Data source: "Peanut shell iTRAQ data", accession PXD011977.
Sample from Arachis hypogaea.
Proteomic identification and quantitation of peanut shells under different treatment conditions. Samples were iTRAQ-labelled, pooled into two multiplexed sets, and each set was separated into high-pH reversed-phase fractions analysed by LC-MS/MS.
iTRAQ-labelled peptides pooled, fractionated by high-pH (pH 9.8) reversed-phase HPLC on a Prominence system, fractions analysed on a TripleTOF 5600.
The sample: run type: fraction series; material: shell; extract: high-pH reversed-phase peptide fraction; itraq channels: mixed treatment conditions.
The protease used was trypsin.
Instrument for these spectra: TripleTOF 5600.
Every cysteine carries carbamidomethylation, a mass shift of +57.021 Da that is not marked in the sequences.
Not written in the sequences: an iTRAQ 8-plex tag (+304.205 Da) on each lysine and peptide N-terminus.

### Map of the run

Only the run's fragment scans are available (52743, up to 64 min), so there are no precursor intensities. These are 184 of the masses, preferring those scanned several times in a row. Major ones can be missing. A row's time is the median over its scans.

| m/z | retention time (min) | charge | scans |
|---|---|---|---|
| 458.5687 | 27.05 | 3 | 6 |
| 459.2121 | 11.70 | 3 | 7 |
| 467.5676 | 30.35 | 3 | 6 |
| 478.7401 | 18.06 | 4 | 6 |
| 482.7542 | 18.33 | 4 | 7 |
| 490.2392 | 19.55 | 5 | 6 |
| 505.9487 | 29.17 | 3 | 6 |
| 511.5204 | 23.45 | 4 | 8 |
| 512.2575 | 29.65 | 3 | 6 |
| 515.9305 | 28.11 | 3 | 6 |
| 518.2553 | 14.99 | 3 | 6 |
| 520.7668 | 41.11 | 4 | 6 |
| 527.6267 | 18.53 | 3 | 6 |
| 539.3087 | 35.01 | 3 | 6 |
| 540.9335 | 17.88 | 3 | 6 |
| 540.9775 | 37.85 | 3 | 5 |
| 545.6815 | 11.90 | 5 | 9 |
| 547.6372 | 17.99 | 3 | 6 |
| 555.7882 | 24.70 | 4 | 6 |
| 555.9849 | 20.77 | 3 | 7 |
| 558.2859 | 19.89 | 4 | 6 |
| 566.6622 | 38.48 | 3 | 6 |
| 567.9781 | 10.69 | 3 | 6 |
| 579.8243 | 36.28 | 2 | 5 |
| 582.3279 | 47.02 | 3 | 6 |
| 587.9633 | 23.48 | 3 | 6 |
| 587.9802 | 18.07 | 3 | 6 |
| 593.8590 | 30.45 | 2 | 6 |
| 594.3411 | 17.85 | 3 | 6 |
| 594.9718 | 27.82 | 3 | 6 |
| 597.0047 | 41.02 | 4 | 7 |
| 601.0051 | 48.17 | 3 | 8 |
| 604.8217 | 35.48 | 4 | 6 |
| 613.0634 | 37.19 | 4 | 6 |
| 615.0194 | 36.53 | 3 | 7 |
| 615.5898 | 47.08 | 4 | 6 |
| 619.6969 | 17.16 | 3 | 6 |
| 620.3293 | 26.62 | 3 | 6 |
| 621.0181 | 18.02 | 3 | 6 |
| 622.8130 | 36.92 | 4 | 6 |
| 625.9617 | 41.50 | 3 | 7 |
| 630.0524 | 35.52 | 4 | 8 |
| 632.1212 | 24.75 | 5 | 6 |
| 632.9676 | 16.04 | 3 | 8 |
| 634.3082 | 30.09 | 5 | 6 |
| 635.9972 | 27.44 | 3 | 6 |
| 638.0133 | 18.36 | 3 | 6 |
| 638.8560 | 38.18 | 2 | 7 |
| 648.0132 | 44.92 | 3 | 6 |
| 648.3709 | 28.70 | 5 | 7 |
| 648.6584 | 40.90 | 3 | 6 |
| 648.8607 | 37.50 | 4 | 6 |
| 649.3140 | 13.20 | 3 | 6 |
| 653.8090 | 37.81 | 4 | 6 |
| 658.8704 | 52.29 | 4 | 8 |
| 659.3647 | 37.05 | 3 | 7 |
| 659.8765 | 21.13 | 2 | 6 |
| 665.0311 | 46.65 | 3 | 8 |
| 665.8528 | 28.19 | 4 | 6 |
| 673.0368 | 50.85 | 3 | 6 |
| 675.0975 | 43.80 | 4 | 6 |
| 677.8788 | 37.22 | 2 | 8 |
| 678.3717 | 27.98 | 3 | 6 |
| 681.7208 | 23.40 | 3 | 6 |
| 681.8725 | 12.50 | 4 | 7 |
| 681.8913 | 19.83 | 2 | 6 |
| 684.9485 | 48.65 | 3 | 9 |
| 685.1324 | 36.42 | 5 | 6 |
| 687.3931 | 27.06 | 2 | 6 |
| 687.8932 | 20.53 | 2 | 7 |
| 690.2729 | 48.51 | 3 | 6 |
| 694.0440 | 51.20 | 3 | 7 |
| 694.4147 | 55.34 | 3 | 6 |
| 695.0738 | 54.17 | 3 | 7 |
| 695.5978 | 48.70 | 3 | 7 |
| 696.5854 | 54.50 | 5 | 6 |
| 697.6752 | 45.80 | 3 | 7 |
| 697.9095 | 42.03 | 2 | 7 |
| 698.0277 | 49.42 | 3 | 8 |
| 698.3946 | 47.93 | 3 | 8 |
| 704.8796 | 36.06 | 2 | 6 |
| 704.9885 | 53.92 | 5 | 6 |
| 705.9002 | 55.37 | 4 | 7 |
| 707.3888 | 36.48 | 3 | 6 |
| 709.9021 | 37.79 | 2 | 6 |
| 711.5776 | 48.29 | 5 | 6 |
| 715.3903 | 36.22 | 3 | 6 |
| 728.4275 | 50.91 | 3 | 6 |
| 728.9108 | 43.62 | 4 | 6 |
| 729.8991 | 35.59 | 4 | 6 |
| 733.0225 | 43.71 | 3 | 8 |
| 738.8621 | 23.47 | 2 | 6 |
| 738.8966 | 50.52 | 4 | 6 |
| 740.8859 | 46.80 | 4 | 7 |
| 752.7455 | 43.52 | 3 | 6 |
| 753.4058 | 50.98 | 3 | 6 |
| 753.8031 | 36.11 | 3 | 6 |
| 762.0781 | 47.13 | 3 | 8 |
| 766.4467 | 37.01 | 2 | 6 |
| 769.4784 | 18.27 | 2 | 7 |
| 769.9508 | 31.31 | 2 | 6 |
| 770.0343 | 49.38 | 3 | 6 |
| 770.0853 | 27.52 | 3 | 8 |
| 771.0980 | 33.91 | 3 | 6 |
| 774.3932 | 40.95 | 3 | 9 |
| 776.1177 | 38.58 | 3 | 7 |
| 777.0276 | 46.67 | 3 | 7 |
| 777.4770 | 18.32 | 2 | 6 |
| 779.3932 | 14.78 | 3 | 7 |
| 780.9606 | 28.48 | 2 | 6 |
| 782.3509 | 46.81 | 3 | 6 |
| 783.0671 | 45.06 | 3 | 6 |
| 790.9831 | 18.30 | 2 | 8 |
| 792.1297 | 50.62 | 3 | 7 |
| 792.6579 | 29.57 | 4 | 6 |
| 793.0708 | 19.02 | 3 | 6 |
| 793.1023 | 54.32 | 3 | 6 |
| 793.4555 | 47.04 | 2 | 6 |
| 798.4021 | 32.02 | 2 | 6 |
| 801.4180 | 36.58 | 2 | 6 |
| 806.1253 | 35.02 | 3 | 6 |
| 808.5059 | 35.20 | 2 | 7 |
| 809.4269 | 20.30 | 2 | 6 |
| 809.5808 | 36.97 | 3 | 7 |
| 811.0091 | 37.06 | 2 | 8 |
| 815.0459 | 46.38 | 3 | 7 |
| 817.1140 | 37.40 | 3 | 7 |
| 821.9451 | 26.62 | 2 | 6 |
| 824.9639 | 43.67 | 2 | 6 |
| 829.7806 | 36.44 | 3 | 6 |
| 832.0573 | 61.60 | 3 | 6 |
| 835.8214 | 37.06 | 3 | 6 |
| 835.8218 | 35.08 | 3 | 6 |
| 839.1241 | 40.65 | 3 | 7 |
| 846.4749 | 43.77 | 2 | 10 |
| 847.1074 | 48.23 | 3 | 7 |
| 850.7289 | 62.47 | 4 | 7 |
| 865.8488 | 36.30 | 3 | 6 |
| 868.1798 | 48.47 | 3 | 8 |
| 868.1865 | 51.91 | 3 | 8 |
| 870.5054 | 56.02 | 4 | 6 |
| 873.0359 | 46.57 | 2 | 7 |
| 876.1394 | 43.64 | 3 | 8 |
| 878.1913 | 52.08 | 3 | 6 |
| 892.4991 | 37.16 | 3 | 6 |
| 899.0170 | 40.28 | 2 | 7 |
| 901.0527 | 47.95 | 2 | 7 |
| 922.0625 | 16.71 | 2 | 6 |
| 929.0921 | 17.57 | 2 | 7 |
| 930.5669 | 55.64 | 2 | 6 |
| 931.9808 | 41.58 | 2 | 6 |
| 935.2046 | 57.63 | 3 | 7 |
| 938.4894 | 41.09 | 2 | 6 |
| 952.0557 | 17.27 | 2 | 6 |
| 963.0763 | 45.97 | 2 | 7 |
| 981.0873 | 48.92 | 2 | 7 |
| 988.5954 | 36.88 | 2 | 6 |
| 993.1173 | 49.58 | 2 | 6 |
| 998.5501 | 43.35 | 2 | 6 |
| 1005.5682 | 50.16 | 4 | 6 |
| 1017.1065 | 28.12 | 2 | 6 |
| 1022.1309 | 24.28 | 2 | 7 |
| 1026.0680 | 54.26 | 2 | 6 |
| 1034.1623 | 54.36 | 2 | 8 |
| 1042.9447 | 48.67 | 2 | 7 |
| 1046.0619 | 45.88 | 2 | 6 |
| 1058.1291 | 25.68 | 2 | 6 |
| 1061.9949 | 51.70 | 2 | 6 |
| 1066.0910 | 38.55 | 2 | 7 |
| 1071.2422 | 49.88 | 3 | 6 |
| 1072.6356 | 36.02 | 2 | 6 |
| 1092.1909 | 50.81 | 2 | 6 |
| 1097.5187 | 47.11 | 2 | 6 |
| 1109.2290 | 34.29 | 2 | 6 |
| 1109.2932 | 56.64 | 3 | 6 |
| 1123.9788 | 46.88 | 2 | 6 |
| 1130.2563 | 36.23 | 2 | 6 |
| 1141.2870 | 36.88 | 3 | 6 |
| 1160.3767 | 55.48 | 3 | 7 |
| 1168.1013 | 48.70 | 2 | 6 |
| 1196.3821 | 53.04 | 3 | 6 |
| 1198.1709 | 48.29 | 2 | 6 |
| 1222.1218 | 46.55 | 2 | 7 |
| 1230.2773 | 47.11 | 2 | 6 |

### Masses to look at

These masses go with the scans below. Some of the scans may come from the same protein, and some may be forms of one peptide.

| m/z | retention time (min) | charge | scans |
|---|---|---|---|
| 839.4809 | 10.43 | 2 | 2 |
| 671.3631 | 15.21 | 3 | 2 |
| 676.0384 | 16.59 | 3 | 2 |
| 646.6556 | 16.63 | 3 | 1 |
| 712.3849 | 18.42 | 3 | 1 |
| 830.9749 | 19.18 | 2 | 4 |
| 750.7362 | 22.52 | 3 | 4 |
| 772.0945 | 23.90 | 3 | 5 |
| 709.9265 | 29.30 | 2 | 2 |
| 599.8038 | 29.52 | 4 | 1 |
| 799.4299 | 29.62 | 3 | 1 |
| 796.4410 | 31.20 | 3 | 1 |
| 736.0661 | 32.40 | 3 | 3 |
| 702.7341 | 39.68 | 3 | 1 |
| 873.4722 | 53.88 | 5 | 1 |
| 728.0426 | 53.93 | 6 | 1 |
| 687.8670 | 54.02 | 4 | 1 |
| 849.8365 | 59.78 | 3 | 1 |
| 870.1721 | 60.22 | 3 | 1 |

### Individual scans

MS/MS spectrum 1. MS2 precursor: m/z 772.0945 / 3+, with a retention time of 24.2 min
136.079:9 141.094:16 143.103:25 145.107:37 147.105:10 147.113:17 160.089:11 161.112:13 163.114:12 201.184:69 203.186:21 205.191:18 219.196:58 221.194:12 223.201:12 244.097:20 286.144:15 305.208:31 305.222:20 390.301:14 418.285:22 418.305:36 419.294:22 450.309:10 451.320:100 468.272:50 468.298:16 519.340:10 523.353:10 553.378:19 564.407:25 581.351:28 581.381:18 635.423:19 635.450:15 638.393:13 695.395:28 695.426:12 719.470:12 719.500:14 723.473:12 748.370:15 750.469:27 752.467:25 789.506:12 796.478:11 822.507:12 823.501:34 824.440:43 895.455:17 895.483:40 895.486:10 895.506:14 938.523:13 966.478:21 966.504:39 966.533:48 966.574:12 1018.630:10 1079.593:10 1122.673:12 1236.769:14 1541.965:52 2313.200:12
Leading candidate: YLNEAALGDANQDAIK
Probability: 0.99
From: Ribulose bisphosphate carboxylase/oxygenase activase, chloroplastic (Ahy_B07g087748, A0A444YCV9)
Assignments: 451.320 = y(1) | 468.272 = b(1) | 564.407 = y(2) | 581.351 = b(2) | 635.450 = y(3) | 695.395 = b(3) | 750.469 = y(4) | 824.440 = b(4) | 895.483 = b(5) | 938.523 = a(6) | 966.533 = b(6) | 1079.593 = b(7)

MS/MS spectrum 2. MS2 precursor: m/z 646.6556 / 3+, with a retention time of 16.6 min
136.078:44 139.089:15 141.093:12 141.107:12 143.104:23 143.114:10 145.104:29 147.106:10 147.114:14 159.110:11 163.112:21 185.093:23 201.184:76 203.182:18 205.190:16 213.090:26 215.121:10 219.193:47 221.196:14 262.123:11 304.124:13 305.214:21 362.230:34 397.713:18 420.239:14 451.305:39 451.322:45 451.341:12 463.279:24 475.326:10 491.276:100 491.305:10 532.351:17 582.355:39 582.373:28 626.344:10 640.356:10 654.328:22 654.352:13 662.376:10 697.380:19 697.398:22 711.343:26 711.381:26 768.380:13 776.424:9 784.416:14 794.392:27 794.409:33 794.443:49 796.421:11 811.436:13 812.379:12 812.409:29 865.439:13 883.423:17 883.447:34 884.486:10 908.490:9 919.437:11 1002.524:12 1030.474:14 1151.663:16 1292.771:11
Leading candidate: GEYGTAFNPDMK
Probability: 0.99
From: soluble epoxide hydrolase (Ahy_A06g027358, A0A445CNE0)
Assignments: 136.078 = Y immonium | 305.214 = whole tag | 362.230 = b(1) | 451.322 = y(1) | 463.279 = a(2) | 491.276 = b(2) | 582.355 = y(2) | 626.344 = a(3) | 654.328 = b(3) | 697.380 = y(3) | 776.424 = y(4)-18 | 784.416 = a(5) | 794.392 = b(5)-18 | 794.443 = y(4) | 812.409 = b(5) | 865.439 = b(6)-18 | 883.447 = b(6) | 908.490 = y(5)

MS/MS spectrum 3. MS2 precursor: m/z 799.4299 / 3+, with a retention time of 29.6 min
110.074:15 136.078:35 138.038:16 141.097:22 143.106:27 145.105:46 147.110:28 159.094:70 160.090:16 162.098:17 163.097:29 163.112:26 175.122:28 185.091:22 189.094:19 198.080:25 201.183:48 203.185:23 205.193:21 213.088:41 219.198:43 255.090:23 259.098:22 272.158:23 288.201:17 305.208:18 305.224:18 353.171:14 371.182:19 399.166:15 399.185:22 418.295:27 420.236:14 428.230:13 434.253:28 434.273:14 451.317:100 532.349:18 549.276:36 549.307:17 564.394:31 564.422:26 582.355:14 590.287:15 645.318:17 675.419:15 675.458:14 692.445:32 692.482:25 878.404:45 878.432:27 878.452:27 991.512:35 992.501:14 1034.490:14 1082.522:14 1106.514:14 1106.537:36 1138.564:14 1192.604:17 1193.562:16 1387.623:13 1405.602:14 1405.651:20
Leading candidate: EDNTNIDSPDWIQIK
Probability: 0.99
From: UDP-glycosyltransferases domain-containing protein (Ahy_A10g050770, A0A445BAG5)
Assignments: 159.094 = W immonium | 399.166 = internal PDW | 428.230 = internal WIQ | 434.253 = b(1) | 451.317 = y(1) | 549.276 = b(2) | 564.394 = y(2) | 645.318 = b(3)-18 | 878.404 = b(5) | 991.512 = b(6) | 1106.537 = b(7) | 1193.562 = b(8) | 1387.623 = b(10)-18 | 1405.651 = b(10)

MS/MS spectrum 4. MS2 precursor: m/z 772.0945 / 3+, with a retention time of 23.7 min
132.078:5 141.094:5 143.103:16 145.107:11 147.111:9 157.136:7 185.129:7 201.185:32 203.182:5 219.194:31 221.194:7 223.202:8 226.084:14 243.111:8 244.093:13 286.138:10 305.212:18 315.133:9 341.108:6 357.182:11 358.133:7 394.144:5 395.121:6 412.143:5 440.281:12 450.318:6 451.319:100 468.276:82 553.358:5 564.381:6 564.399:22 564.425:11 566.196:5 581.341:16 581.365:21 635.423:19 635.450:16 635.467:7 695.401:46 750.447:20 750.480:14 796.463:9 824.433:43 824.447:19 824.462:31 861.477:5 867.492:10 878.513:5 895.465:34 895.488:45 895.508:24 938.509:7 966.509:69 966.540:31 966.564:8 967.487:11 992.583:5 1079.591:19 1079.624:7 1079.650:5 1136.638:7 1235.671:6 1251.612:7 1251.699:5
The same precursor as scan 1. The peaks in common include scan 1's b(3), b(4), b(5), b(7), y(1), y(2), y(3) and y(4).
Leading candidate: YLNEAALGDANQDAIK
Probability: 0.99
From: Ribulose bisphosphate carboxylase/oxygenase activase, chloroplastic (Ahy_B07g087748, A0A444YCV9)
Assignments: 185.129 = internal AL | 226.084 = internal NE-18 | 243.111 = internal NQ | 244.093 = internal NE | 286.138 = internal LGD | 305.212 = whole tag | 315.133 = internal NEA | 440.281 = a(1) | 451.319 = y(1) | 468.276 = b(1) | 553.358 = a(2) | 564.399 = y(2) | 581.365 = b(2) | 635.450 = y(3) | 695.401 = b(3) | 750.480 = y(4) | 824.447 = b(4) | 867.492 = a(5) | 878.513 = y(5) | 895.488 = b(5) | 966.509 = b(6) | 992.583 = y(6) | 1079.591 = b(7) | 1136.638 = b(8) | 1235.671 = y(9)

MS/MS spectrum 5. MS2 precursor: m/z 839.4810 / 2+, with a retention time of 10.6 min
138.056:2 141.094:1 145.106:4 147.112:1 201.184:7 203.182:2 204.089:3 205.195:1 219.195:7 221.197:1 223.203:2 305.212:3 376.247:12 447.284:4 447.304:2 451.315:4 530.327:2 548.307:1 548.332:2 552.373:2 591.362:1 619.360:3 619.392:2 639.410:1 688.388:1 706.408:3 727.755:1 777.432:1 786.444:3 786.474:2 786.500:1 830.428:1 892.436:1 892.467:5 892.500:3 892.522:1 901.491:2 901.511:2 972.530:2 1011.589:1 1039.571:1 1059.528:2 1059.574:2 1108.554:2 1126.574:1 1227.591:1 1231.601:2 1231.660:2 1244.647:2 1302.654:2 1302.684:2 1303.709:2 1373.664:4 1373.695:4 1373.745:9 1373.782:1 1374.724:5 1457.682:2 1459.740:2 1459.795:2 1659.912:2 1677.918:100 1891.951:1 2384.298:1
Leading candidate: AATASADFSTK
Probability: 0.99
From: Serine-threonine kinase receptor-associated protein (Ahy_A01g000403, A0A444WXJ6)
Assignments: 305.212 = whole tag | 376.247 = b(1) | 447.284 = b(2) | 451.315 = y(1) | 530.327 = b(3)-18 | 548.332 = b(3) | 552.373 = y(2) | 619.360 = b(4) | 639.410 = y(3) | 688.388 = b(5)-18 | 706.408 = b(5) | 777.432 = b(6) | 786.474 = y(4) | 892.467 = b(7) | 901.491 = y(5) | 972.530 = y(6) | 1059.574 = y(7) | 1108.554 = b(9)-18 | 1126.574 = b(9) | 1231.660 = y(9) | 1302.684 = y(10) | 1677.918 = p

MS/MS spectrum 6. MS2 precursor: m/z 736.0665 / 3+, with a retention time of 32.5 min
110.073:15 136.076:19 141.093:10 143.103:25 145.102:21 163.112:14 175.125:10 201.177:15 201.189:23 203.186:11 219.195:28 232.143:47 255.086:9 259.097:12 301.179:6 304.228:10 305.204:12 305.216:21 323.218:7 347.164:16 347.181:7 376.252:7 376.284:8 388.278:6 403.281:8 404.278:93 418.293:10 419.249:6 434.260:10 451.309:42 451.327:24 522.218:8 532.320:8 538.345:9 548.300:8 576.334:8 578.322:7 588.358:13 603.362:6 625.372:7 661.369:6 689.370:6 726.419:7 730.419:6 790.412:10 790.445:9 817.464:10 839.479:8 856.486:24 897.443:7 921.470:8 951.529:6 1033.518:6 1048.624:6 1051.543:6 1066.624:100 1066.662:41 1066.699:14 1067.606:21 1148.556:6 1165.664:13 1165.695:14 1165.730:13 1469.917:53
Leading candidate: NELEMINDEILHK
Probability: 0.90
From: Aspartate/glutamate/uridylate kinase domain-containing protein (Ahy_B05g077686, A0A444Z5K9)
Assignments: 110.073 = H immonium | 419.249 = b(1) | 451.309 = y(1) | 548.300 = b(2) | 578.322 = y(7)-17^2+ | 588.358 = y(2) | 661.369 = b(3) | 790.412 = b(4) | 921.470 = b(5) | 1148.556 = b(7)

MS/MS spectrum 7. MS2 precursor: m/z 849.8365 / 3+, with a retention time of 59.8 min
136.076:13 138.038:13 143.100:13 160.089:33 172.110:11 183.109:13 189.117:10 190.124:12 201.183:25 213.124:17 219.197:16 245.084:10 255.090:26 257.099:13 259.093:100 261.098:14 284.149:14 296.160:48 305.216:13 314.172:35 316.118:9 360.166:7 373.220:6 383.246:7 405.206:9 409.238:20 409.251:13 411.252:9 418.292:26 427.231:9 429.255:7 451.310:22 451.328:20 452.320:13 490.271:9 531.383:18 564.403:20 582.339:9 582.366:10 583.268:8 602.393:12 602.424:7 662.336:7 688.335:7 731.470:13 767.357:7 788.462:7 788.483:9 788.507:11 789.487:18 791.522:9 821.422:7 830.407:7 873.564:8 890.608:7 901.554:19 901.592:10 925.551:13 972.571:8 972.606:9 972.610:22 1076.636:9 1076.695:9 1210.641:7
Leading candidate: IIAEGIALGTDIGEVNLLK
Probability: 0.99
From: Ubiquinone biosynthesis monooxygenase COQ6, mitochondrial (COQ6, A0A444ZNL2)
Assignments: 418.292 = b(1) | 451.310 = y(1) | 531.383 = b(2) | 564.403 = y(2) | 602.424 = b(3) | 731.470 = b(4) | 788.462 = y(12)^2+ | 788.483 = b(5) | 791.522 = y(4) | 873.564 = y(5)-17 | 890.608 = y(5) | 901.554 = b(6) | 972.606 = b(7)

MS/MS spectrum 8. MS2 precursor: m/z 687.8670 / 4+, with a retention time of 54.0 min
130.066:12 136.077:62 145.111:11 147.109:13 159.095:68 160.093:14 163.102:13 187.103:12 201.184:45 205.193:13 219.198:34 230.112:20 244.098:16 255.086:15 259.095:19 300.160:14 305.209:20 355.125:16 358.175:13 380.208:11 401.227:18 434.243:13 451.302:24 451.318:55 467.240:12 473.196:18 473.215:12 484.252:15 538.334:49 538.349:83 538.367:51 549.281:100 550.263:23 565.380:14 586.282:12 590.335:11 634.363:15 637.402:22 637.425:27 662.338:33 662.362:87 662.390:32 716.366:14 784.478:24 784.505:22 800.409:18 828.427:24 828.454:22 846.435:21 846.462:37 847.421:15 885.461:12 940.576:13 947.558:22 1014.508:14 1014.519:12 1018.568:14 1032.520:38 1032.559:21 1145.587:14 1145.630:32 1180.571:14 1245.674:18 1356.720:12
Leading candidate: EDLPSWLTQQDLAYFVSK
Probability: 0.99
From: soluble epoxide hydrolase (Ahy_A06g027358, A0A445CNE0)
Assignments: 136.077 = Y immonium | 230.112 = internal TQ | 305.209 = whole tag | 451.318 = y(1) | 473.196 = internal TQQD | 484.252 = internal LPSW | 538.349 = y(2) | 549.281 = b(2) | 634.363 = a(3) | 637.425 = y(3) | 662.362 = b(3) | 784.478 = y(4) | 828.454 = b(5)-18 | 846.462 = b(5) | 947.558 = y(5) | 1014.519 = b(6)-18 | 1018.568 = y(6) | 1032.520 = b(6) | 1145.630 = b(7) | 1356.720 = b(9)-18

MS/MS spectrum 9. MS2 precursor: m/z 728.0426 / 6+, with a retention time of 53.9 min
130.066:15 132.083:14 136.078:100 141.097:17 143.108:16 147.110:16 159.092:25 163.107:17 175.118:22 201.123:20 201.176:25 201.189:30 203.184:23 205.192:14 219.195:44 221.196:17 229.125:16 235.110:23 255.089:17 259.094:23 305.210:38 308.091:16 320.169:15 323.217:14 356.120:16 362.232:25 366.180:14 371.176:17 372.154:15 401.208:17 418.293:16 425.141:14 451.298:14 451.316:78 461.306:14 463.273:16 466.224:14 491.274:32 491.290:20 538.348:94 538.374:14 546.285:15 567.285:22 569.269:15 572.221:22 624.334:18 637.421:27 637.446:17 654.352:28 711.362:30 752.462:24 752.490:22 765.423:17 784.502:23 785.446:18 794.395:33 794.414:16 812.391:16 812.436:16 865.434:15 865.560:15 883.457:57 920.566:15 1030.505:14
Relative to scan 8, the neutral mass is about 1614.77 Da heavier. Shared peaks include scan 8's y(1), y(2) and y(3).
Leading candidate: GEYGTAFNPDMKEDLPSWLTQQDLAYFVSK
Probability: 0.85
From: soluble epoxide hydrolase (Ahy_A06g027358, A0A445CNE0)
Assignments: 136.078 = Y immonium | 159.092 = W immonium | 305.210 = whole tag | 362.232 = b(1) | 451.316 = y(1) | 463.273 = a(2) | 491.274 = b(2) | 538.348 = y(2) | 637.421 = y(3) | 654.352 = b(3) | 711.362 = b(4) | 784.502 = y(4) | 794.395 = b(5)-18 | 865.434 = b(6)-18 | 883.457 = b(6) | 1030.505 = b(7)

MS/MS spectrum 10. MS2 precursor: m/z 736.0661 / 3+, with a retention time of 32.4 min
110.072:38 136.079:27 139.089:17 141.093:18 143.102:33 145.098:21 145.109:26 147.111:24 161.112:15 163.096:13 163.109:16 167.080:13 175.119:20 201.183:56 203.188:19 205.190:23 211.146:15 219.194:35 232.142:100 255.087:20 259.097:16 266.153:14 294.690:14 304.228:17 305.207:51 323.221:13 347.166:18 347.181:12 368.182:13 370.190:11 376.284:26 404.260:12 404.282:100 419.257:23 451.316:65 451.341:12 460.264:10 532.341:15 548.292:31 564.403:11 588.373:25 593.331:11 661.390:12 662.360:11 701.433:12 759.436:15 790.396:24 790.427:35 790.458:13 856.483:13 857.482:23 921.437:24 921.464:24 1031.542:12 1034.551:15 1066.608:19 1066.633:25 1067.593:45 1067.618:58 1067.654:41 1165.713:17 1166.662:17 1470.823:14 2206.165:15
Same precursor as scan 6 and at about the same time. Shared peaks include that scan's b(1), b(2), b(4), b(5) and y(1).
Leading candidate: NELEMINDEILHK
Probability: 0.99
From: Aspartate/glutamate/uridylate kinase domain-containing protein (Ahy_B05g077686, A0A444Z5K9)
Assignments: 110.072 = H immonium | 294.690 = y(2)^2+ | 419.257 = b(1) | 451.316 = y(1) | 548.292 = b(2) | 588.373 = y(2) | 661.390 = b(3) | 790.427 = b(4) | 921.464 = b(5) | 1034.551 = b(6)

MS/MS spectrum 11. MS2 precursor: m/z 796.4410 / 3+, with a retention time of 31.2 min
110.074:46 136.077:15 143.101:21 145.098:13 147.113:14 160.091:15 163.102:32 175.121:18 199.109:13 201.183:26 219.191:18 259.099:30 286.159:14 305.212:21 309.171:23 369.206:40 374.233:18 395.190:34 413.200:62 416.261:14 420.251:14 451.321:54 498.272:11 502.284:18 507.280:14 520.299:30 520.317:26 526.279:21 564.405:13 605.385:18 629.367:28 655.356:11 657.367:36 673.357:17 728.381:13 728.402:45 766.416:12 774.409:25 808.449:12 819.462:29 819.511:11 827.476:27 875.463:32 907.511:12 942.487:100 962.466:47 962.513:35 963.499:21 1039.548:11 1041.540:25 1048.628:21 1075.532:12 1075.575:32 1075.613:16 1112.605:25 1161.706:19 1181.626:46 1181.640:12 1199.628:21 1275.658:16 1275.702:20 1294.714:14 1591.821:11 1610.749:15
Leading candidate: SQHAVDVASLLSTTQELQR
Probability: 0.99
From: WEB family protein (Ahy_A05g024893, A0A445D6Z3)
Assignments: 110.074 = H immonium | 175.121 = y(1) | 305.212 = whole tag | 416.261 = y(3) | 502.284 = b(2)-18 | 520.299 = b(2) | 629.367 = a(3) | 655.356 = y(5)-18 | 657.367 = b(3) | 673.357 = y(5) | 728.402 = b(4) | 774.409 = y(6) | 827.476 = b(5) | 875.463 = y(7) | 942.487 = b(6) | 1075.575 = y(9) | 1112.605 = b(8) | 1181.626 = b(9)-18 | 1199.628 = b(9) | 1275.702 = y(11) | 1294.714 = b(10)-18

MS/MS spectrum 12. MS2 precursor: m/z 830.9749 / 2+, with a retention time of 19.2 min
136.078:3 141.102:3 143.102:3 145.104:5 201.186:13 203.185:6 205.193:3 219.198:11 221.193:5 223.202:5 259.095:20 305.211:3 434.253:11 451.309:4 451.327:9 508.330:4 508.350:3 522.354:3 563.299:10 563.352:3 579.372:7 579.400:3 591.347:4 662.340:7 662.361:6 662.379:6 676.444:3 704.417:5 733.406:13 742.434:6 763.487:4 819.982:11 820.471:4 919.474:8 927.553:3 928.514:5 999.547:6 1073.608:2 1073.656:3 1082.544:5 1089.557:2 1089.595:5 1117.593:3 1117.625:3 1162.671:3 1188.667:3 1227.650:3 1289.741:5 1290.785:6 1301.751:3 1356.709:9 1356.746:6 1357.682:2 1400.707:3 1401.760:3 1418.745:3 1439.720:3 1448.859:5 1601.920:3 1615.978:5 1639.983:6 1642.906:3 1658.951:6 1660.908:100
Leading candidate: EEVAWYAGK
Probability: 0.99
From: 60S ribosomal protein (Ahy_B07g087851, A0A444YD31)
Assignments: 136.078 = Y immonium | 305.211 = whole tag | 434.253 = b(1) | 451.309 = y(1) | 508.330 = y(2) | 563.299 = b(2) | 579.372 = y(3) | 662.361 = b(3) | 733.406 = b(4) | 742.434 = y(4) | 919.474 = b(5) | 928.514 = y(5) | 999.547 = y(6) | 1082.544 = b(6) | 1227.650 = y(8) | 1660.908 = p

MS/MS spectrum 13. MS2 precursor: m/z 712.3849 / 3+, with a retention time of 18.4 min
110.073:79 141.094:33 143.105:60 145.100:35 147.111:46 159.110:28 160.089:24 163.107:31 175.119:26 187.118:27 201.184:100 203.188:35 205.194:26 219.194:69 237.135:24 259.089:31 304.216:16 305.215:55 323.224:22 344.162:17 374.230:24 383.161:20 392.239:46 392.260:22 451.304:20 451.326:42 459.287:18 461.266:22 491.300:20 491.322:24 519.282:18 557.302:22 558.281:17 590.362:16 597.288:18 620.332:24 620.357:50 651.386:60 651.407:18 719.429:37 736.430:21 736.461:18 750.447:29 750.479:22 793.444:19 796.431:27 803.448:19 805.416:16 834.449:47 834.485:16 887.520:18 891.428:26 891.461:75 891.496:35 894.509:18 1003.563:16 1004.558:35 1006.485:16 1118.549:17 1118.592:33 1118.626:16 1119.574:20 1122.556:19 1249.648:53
Leading candidate: SVEVNGINMHVAEK
Probability: 0.99
From: soluble epoxide hydrolase (Ahy_A06g027358, A0A445CNE0)
Assignments: 110.073 = H immonium | 305.215 = whole tag | 392.239 = b(1) | 451.326 = y(1) | 491.322 = b(2) | 620.357 = b(3) | 651.407 = y(3) | 719.429 = b(4) | 750.479 = y(4) | 887.520 = y(5) | 1003.563 = b(7)

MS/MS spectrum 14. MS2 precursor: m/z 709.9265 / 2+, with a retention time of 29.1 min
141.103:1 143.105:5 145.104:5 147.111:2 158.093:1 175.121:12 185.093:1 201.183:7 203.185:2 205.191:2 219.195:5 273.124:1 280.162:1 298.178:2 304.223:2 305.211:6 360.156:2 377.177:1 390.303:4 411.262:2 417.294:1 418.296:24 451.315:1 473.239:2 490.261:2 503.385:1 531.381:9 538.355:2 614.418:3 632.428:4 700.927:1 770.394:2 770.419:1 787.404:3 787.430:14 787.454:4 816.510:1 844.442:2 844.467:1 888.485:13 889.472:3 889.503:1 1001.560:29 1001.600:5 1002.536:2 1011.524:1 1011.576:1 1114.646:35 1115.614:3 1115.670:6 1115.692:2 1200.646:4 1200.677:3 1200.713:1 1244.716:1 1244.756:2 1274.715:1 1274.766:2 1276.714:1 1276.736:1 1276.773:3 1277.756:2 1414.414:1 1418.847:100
Leading candidate: LITPSILSDR
Probability: 0.99
From: 40S ribosomal protein S25 (Ahy_B03g068088, A0A445A8K0)
Assignments: 158.093 = y(1)-17 | 175.121 = y(1) | 298.178 = internal PSI | 305.211 = whole tag | 377.177 = y(3) | 390.303 = a(1) | 411.262 = internal PSIL | 418.296 = b(1) | 473.239 = y(4)-17 | 490.261 = y(4) | 503.385 = a(2) | 531.381 = b(2) | 614.418 = b(3)-18 | 632.428 = b(3) | 700.927 = p-18^2+ | 787.430 = y(7) | 816.510 = b(5) | 888.485 = y(8) | 1001.560 = y(9) | 1418.847 = p

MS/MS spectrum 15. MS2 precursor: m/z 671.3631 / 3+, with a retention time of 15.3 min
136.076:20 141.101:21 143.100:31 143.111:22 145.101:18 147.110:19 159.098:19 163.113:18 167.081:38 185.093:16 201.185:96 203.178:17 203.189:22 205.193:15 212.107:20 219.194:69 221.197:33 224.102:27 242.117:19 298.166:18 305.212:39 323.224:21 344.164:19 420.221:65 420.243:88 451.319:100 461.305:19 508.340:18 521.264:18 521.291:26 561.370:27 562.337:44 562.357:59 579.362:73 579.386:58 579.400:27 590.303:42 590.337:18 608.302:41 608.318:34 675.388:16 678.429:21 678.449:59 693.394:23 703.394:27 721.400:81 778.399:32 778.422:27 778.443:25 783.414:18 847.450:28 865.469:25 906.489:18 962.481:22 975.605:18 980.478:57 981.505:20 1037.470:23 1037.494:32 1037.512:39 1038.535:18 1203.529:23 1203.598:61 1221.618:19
Leading candidate: DTSLGSDGPSLVQK
Probability: 0.99
From: Allene oxide synthase (Ahy_A08g037830, A0A445BS11)
Assignments: 167.081 = internal PS-18 | 185.093 = internal PS | 305.212 = whole tag | 420.243 = b(1) | 451.319 = y(1) | 521.291 = b(2) | 561.370 = y(2)-18 | 562.357 = y(2)-17 | 579.386 = y(2) | 590.303 = b(3)-18 | 608.318 = b(3) | 678.449 = y(3) | 703.394 = b(4)-18 | 721.400 = b(4) | 778.422 = b(5) | 847.450 = b(6)-18 | 865.469 = b(6) | 962.481 = b(7)-18 | 975.605 = y(6) | 980.478 = b(7) | 1037.512 = b(8) | 1203.598 = b(10)-18

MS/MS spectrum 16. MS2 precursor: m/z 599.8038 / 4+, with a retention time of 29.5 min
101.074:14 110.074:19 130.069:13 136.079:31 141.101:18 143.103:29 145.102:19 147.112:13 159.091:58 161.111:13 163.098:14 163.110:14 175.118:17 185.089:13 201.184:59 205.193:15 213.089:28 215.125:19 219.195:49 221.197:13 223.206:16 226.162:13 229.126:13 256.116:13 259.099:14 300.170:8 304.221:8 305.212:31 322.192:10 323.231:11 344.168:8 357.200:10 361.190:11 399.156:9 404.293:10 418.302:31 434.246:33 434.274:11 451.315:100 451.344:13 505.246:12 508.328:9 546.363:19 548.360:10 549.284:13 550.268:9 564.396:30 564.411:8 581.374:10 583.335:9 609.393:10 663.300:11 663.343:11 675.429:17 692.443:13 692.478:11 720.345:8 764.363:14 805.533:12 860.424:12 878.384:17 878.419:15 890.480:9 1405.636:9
Same neutral mass as scan 3, in a different charge state and at about the same time. The peaks in common include that scan's b(2), b(5), b(10), y(1) and y(2).
Leading candidate: EDNTNIDSPDWIQIK
Probability: 0.99
From: UDP-glycosyltransferases domain-containing protein (Ahy_A10g050770, A0A445BAG5)
Assignments: 159.091 = W immonium | 226.162 = y(1)^2+ | 305.212 = whole tag | 451.315 = y(1) | 549.284 = b(2) | 564.396 = y(2) | 675.429 = y(3)-17 | 764.363 = b(4) | 805.533 = y(4) | 878.419 = b(5) | 1405.636 = b(10)

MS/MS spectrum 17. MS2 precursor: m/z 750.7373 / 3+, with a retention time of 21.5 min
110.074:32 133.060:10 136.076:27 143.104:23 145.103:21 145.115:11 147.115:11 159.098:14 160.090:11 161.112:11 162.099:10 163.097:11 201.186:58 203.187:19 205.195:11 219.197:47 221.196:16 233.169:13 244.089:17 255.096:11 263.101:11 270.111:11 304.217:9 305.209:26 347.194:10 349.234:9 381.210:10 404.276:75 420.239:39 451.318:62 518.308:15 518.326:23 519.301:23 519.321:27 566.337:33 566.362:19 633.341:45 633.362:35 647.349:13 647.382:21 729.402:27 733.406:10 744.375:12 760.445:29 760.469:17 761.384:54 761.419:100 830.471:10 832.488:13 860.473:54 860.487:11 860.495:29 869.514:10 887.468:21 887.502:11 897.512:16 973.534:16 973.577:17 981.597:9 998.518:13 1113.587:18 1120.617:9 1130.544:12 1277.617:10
Leading candidate: VN[Deamidated]NQVLFDQGTYDK
Probability: 0.75
Other candidates: VNN[Deamidated]QVLFDQGTYDK, 0.25
From: 40S ribosomal protein S25 (Ahy_B03g068088, A0A445A8K0)
Assignments, taking the likeliest candidate: 136.076 = Y immonium | 305.209 = whole tag | 404.276 = b(1) | 451.318 = y(1) | 519.301 = b(2) | 566.337 = y(2) | 633.341 = b(3) | 729.402 = y(3) | 733.406 = a(4) | 744.375 = b(4)-17 | 761.419 = b(4) | 860.473 = b(5) | 887.468 = y(5) | 973.534 = b(6) | 998.518 = y(6)-17 | 1120.617 = b(7) | 1130.544 = y(7) | 1277.617 = y(8)

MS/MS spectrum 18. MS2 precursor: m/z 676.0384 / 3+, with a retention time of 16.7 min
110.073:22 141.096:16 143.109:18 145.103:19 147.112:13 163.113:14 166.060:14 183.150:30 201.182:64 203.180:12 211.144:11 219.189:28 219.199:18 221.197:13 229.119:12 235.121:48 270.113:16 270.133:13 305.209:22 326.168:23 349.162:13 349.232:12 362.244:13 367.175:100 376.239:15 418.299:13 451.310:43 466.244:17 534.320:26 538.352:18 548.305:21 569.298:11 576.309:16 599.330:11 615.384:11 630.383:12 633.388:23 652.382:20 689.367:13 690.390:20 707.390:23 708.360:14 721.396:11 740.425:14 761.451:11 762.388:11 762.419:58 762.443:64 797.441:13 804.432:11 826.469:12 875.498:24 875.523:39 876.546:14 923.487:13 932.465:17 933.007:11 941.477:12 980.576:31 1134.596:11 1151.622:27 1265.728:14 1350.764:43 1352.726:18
Leading candidate: GATVEIPLDSSNSK
Probability: 0.99
From: Secretory carrier-associated membrane protein (Ahy_A03g015376, A0A445E0D6)
Assignments: 451.310 = y(1) | 534.320 = b(3) | 538.352 = y(2) | 576.309 = y(8)^2+ | 615.384 = b(4)-18 | 633.388 = b(4) | 652.382 = y(3) | 762.419 = b(5) | 797.441 = y(12)^2+ | 826.469 = y(5) | 875.523 = b(6) | 923.487 = y(6)-18 | 941.477 = y(6) | 1134.596 = y(8)-17 | 1151.622 = y(8)

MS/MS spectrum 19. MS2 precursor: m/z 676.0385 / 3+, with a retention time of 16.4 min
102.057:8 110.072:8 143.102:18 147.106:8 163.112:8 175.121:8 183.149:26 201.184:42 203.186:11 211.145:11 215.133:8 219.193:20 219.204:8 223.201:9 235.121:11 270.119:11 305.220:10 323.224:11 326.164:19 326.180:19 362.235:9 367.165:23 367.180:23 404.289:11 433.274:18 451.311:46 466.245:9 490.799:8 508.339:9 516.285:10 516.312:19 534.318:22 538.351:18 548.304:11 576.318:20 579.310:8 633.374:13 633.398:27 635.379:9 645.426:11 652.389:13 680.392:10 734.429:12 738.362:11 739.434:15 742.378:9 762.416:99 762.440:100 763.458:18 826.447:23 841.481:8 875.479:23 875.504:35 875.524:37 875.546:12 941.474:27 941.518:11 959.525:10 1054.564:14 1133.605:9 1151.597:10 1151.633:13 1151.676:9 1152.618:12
The same precursor as scan 18 and at about the same time. Recurring here: that scan's b(4), b(6), y(1), y(2), y(3), y(6), y(8) and y(8)^2+.
Leading candidate: GATVEIPLDSSNSK
Probability: 0.99
From: Secretory carrier-associated membrane protein (Ahy_A03g015376, A0A445E0D6)
Assignments: 102.057 = E immonium | 362.235 = b(1) | 433.274 = b(2) | 451.311 = y(1) | 516.312 = b(3)-18 | 534.318 = b(3) | 538.351 = y(2) | 576.318 = y(8)^2+ | 633.398 = b(4) | 635.379 = y(3)-17 | 652.389 = y(3) | 739.434 = y(4) | 762.440 = b(5) | 826.447 = y(5) | 875.504 = b(6) | 941.474 = y(6) | 1054.564 = y(7) | 1133.605 = y(8)-18 | 1151.633 = y(8)

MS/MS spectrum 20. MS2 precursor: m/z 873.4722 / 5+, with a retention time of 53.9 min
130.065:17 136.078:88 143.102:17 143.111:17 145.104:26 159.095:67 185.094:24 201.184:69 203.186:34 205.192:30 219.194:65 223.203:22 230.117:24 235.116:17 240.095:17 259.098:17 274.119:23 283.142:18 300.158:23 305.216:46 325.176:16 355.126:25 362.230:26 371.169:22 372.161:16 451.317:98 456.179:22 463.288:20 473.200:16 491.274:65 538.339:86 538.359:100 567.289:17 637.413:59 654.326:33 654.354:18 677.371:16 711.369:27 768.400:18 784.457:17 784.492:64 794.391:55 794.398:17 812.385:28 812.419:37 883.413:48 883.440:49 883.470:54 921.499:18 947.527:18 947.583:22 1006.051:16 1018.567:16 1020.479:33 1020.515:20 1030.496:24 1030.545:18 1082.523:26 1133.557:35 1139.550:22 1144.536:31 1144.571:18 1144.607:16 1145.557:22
Same neutral mass as scan 9, in a different charge state and at about the same time. The peaks in common include scan 9's b(2), b(4), b(6), b(7), y(1), y(2), y(3) and y(4).
Leading candidate: GEYGTAFNPDMKEDLPSWLTQQDLAYFVSK
Probability: 0.90
From: soluble epoxide hydrolase (Ahy_A06g027358, A0A445CNE0)
Assignments: 136.078 = Y immonium | 362.230 = b(1) | 371.169 = internal PSW | 451.317 = y(1) | 463.288 = a(2) | 473.200 = internal TQQD | 491.274 = b(2) | 538.359 = y(2) | 637.413 = y(3) | 677.371 = internal KED | 711.369 = b(4) | 784.492 = y(4) | 794.398 = b(5)-18 | 812.419 = b(5) | 883.440 = b(6) | 1030.496 = b(7) | 1082.523 = b(14)^2+ | 1144.571 = b(8)

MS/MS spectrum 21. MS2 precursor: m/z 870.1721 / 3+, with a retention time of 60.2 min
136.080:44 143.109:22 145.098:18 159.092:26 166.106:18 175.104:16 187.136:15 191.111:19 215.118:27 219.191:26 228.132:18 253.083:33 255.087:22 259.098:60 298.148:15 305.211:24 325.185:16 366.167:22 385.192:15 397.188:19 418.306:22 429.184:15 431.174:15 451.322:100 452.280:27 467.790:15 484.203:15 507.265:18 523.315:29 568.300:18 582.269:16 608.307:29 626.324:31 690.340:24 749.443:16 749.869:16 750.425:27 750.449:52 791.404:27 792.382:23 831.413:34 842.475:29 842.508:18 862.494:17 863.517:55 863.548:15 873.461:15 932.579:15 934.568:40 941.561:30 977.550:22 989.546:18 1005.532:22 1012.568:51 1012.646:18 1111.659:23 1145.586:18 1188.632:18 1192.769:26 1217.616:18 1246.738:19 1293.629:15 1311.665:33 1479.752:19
Leading candidate: FAVGALAFDDVSVAVDYLK
Probability: 0.99
From: Vta1/callose synthase N-terminal domain-containing protein (Ahy_A07g031244, A0A445C3A9)
Assignments: 228.132 = internal AVG | 305.211 = whole tag | 451.322 = y(1) | 452.280 = b(1) | 523.315 = b(2) | 750.449 = b(5) | 842.508 = y(4) | 863.517 = b(6) | 873.461 = y(13)^2+ | 934.568 = b(7) | 941.561 = y(5) | 1111.659 = y(7) | 1311.665 = b(10) | 1479.752 = b(12)-18

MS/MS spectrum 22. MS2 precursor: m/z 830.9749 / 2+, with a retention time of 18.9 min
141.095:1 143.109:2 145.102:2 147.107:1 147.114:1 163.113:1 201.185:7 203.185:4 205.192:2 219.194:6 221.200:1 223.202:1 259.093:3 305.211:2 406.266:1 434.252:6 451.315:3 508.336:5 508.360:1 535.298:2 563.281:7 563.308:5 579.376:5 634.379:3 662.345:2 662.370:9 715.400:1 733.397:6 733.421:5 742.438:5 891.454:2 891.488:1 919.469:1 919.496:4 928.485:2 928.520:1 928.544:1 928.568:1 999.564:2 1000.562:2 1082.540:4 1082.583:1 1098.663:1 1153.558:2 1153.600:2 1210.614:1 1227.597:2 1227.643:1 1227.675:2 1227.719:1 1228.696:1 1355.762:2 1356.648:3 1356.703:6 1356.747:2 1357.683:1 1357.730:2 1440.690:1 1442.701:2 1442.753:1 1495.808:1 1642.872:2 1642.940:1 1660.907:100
The same precursor as scan 12 and at about the same time. The peaks in common include that scan's b(6), y(1), y(2), y(3), y(4), y(5), y(6) and y(8).
Leading candidate: EEVAWYAGK
Probability: 0.99
From: 60S ribosomal protein (Ahy_B07g087851, A0A444YD31)
Assignments: 305.211 = whole tag | 406.266 = a(1) | 434.252 = b(1) | 451.315 = y(1) | 508.336 = y(2) | 535.298 = a(2) | 563.308 = b(2) | 579.376 = y(3) | 634.379 = a(3) | 662.370 = b(3) | 715.400 = b(4)-18 | 733.397 = b(4) | 742.438 = y(4) | 891.488 = a(5) | 919.496 = b(5) | 928.520 = y(5) | 999.564 = y(6) | 1082.540 = b(6) | 1153.600 = b(7) | 1210.614 = b(8) | 1227.675 = y(8) | 1660.907 = p

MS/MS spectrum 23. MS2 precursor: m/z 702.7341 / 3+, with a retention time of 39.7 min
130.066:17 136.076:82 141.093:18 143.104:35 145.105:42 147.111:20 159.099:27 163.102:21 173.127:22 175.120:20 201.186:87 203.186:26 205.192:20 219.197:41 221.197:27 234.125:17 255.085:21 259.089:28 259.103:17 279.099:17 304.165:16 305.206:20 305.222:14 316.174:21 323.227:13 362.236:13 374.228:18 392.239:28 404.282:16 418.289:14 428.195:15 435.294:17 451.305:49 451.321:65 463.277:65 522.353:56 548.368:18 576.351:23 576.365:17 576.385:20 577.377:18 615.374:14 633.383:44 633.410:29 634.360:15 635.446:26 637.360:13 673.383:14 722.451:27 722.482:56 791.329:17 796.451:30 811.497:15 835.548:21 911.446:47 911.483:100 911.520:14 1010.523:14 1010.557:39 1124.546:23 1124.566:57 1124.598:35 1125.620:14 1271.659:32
Leading candidate: SALGYDVNFISLAK
Probability: 0.99
From: Allene oxide synthase (Ahy_A08g037830, A0A445BS11)
Assignments: 136.076 = Y immonium | 279.099 = internal YD | 392.239 = b(1) | 418.289 = y(5)^2+ | 435.294 = a(2) | 451.321 = y(1) | 463.277 = b(2) | 522.353 = y(2) | 548.368 = a(3) | 576.365 = b(3) | 615.374 = b(4)-18 | 633.383 = b(4) | 635.446 = y(3) | 722.482 = y(4) | 796.451 = b(5) | 835.548 = y(5) | 911.483 = b(6) | 1010.557 = b(7) | 1124.598 = b(8) | 1271.659 = b(9)

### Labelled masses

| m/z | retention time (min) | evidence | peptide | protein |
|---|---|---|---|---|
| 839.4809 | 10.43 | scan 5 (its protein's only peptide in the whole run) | AATASADFSTK | Serine-threonine kinase receptor-associated protein (A0A444WXJ6) (rests on one peptide) |
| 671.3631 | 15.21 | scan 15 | DTSLGSDGPSLVQK | Allene oxide synthase (A0A445BS11) |
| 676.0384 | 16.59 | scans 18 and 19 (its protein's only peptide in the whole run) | GATVEIPLDSSNSK | Secretory carrier-associated membrane protein (A0A445E0D6) (rests on one peptide) |
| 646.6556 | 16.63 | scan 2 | GEYGTAFNPDMK | soluble epoxide hydrolase (A0A445CNE0) |
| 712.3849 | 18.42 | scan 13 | SVEVNGINMHVAEK | soluble epoxide hydrolase (A0A445CNE0) |
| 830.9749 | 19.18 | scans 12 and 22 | EEVAWYAGK | 60S ribosomal protein (A0A444YD31) |
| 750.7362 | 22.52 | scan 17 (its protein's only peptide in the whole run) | VN[Deamidated]NQVLFDQGTYDK (site uncertain) | 40S ribosomal protein S25 (A0A445A8K0) (rests on one peptide) |
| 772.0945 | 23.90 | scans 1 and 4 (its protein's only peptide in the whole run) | YLNEAALGDANQDAIK | Ribulose bisphosphate carboxylase/oxygenase activase, chloroplastic (A0A444YCV9) (rests on one peptide) |
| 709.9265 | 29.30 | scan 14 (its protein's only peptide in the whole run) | LITPSILSDR | 40S ribosomal protein S25 (A0A445A8K0) (rests on one peptide) |
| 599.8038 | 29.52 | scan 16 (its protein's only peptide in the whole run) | EDNTNIDSPDWIQIK | UDP-glycosyltransferases domain-containing protein (A0A445BAG5) (rests on one peptide) |
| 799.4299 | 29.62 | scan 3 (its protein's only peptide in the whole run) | EDNTNIDSPDWIQIK | UDP-glycosyltransferases domain-containing protein (A0A445BAG5) (rests on one peptide) |
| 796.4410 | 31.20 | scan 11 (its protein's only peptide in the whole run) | SQHAVDVASLLSTTQELQR | WEB family protein (A0A445D6Z3) (rests on one peptide) |
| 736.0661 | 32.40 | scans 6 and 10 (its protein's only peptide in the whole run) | NELEMINDEILHK | Aspartate/glutamate/uridylate kinase domain-containing protein (A0A444Z5K9) (rests on one peptide) |
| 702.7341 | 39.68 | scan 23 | SALGYDVNFISLAK | Allene oxide synthase (A0A445BS11) |
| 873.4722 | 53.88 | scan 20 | GEYGTAFNPDMKEDLPSWLTQQDLAYFVSK | soluble epoxide hydrolase (A0A445CNE0) |
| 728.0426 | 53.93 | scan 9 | GEYGTAFNPDMKEDLPSWLTQQDLAYFVSK | soluble epoxide hydrolase (A0A445CNE0) |
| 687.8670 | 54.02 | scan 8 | EDLPSWLTQQDLAYFVSK | soluble epoxide hydrolase (A0A445CNE0) |
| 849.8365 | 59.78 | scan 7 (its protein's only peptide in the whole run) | IIAEGIALGTDIGEVNLLK | COQ6 (rests on one peptide) |
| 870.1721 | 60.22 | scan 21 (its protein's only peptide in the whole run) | FAVGALAFDDVSVAVDYLK | Vta1/callose synthase N-terminal domain-containing protein (A0A445C3A9) (rests on one peptide) |

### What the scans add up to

- Scans 2, 8, 9, 13 and 20: 4 peptides of soluble epoxide hydrolase (Ahy_A06g027358, A0A445CNE0). These scans cover residues 20-33 and 205-234 of its 333 residues.
- Scans 14 and 17: 2 peptides of 40S ribosomal protein S25 (Ahy_B03g068088, A0A445A8K0). These scans cover residues 100-113 and 123-132 of its 1453 residues.
- Scans 15 and 23: 2 peptides of Allene oxide synthase (Ahy_A08g037830, A0A445BS11). These scans cover residues 222-235 and 493-506 of its 509 residues.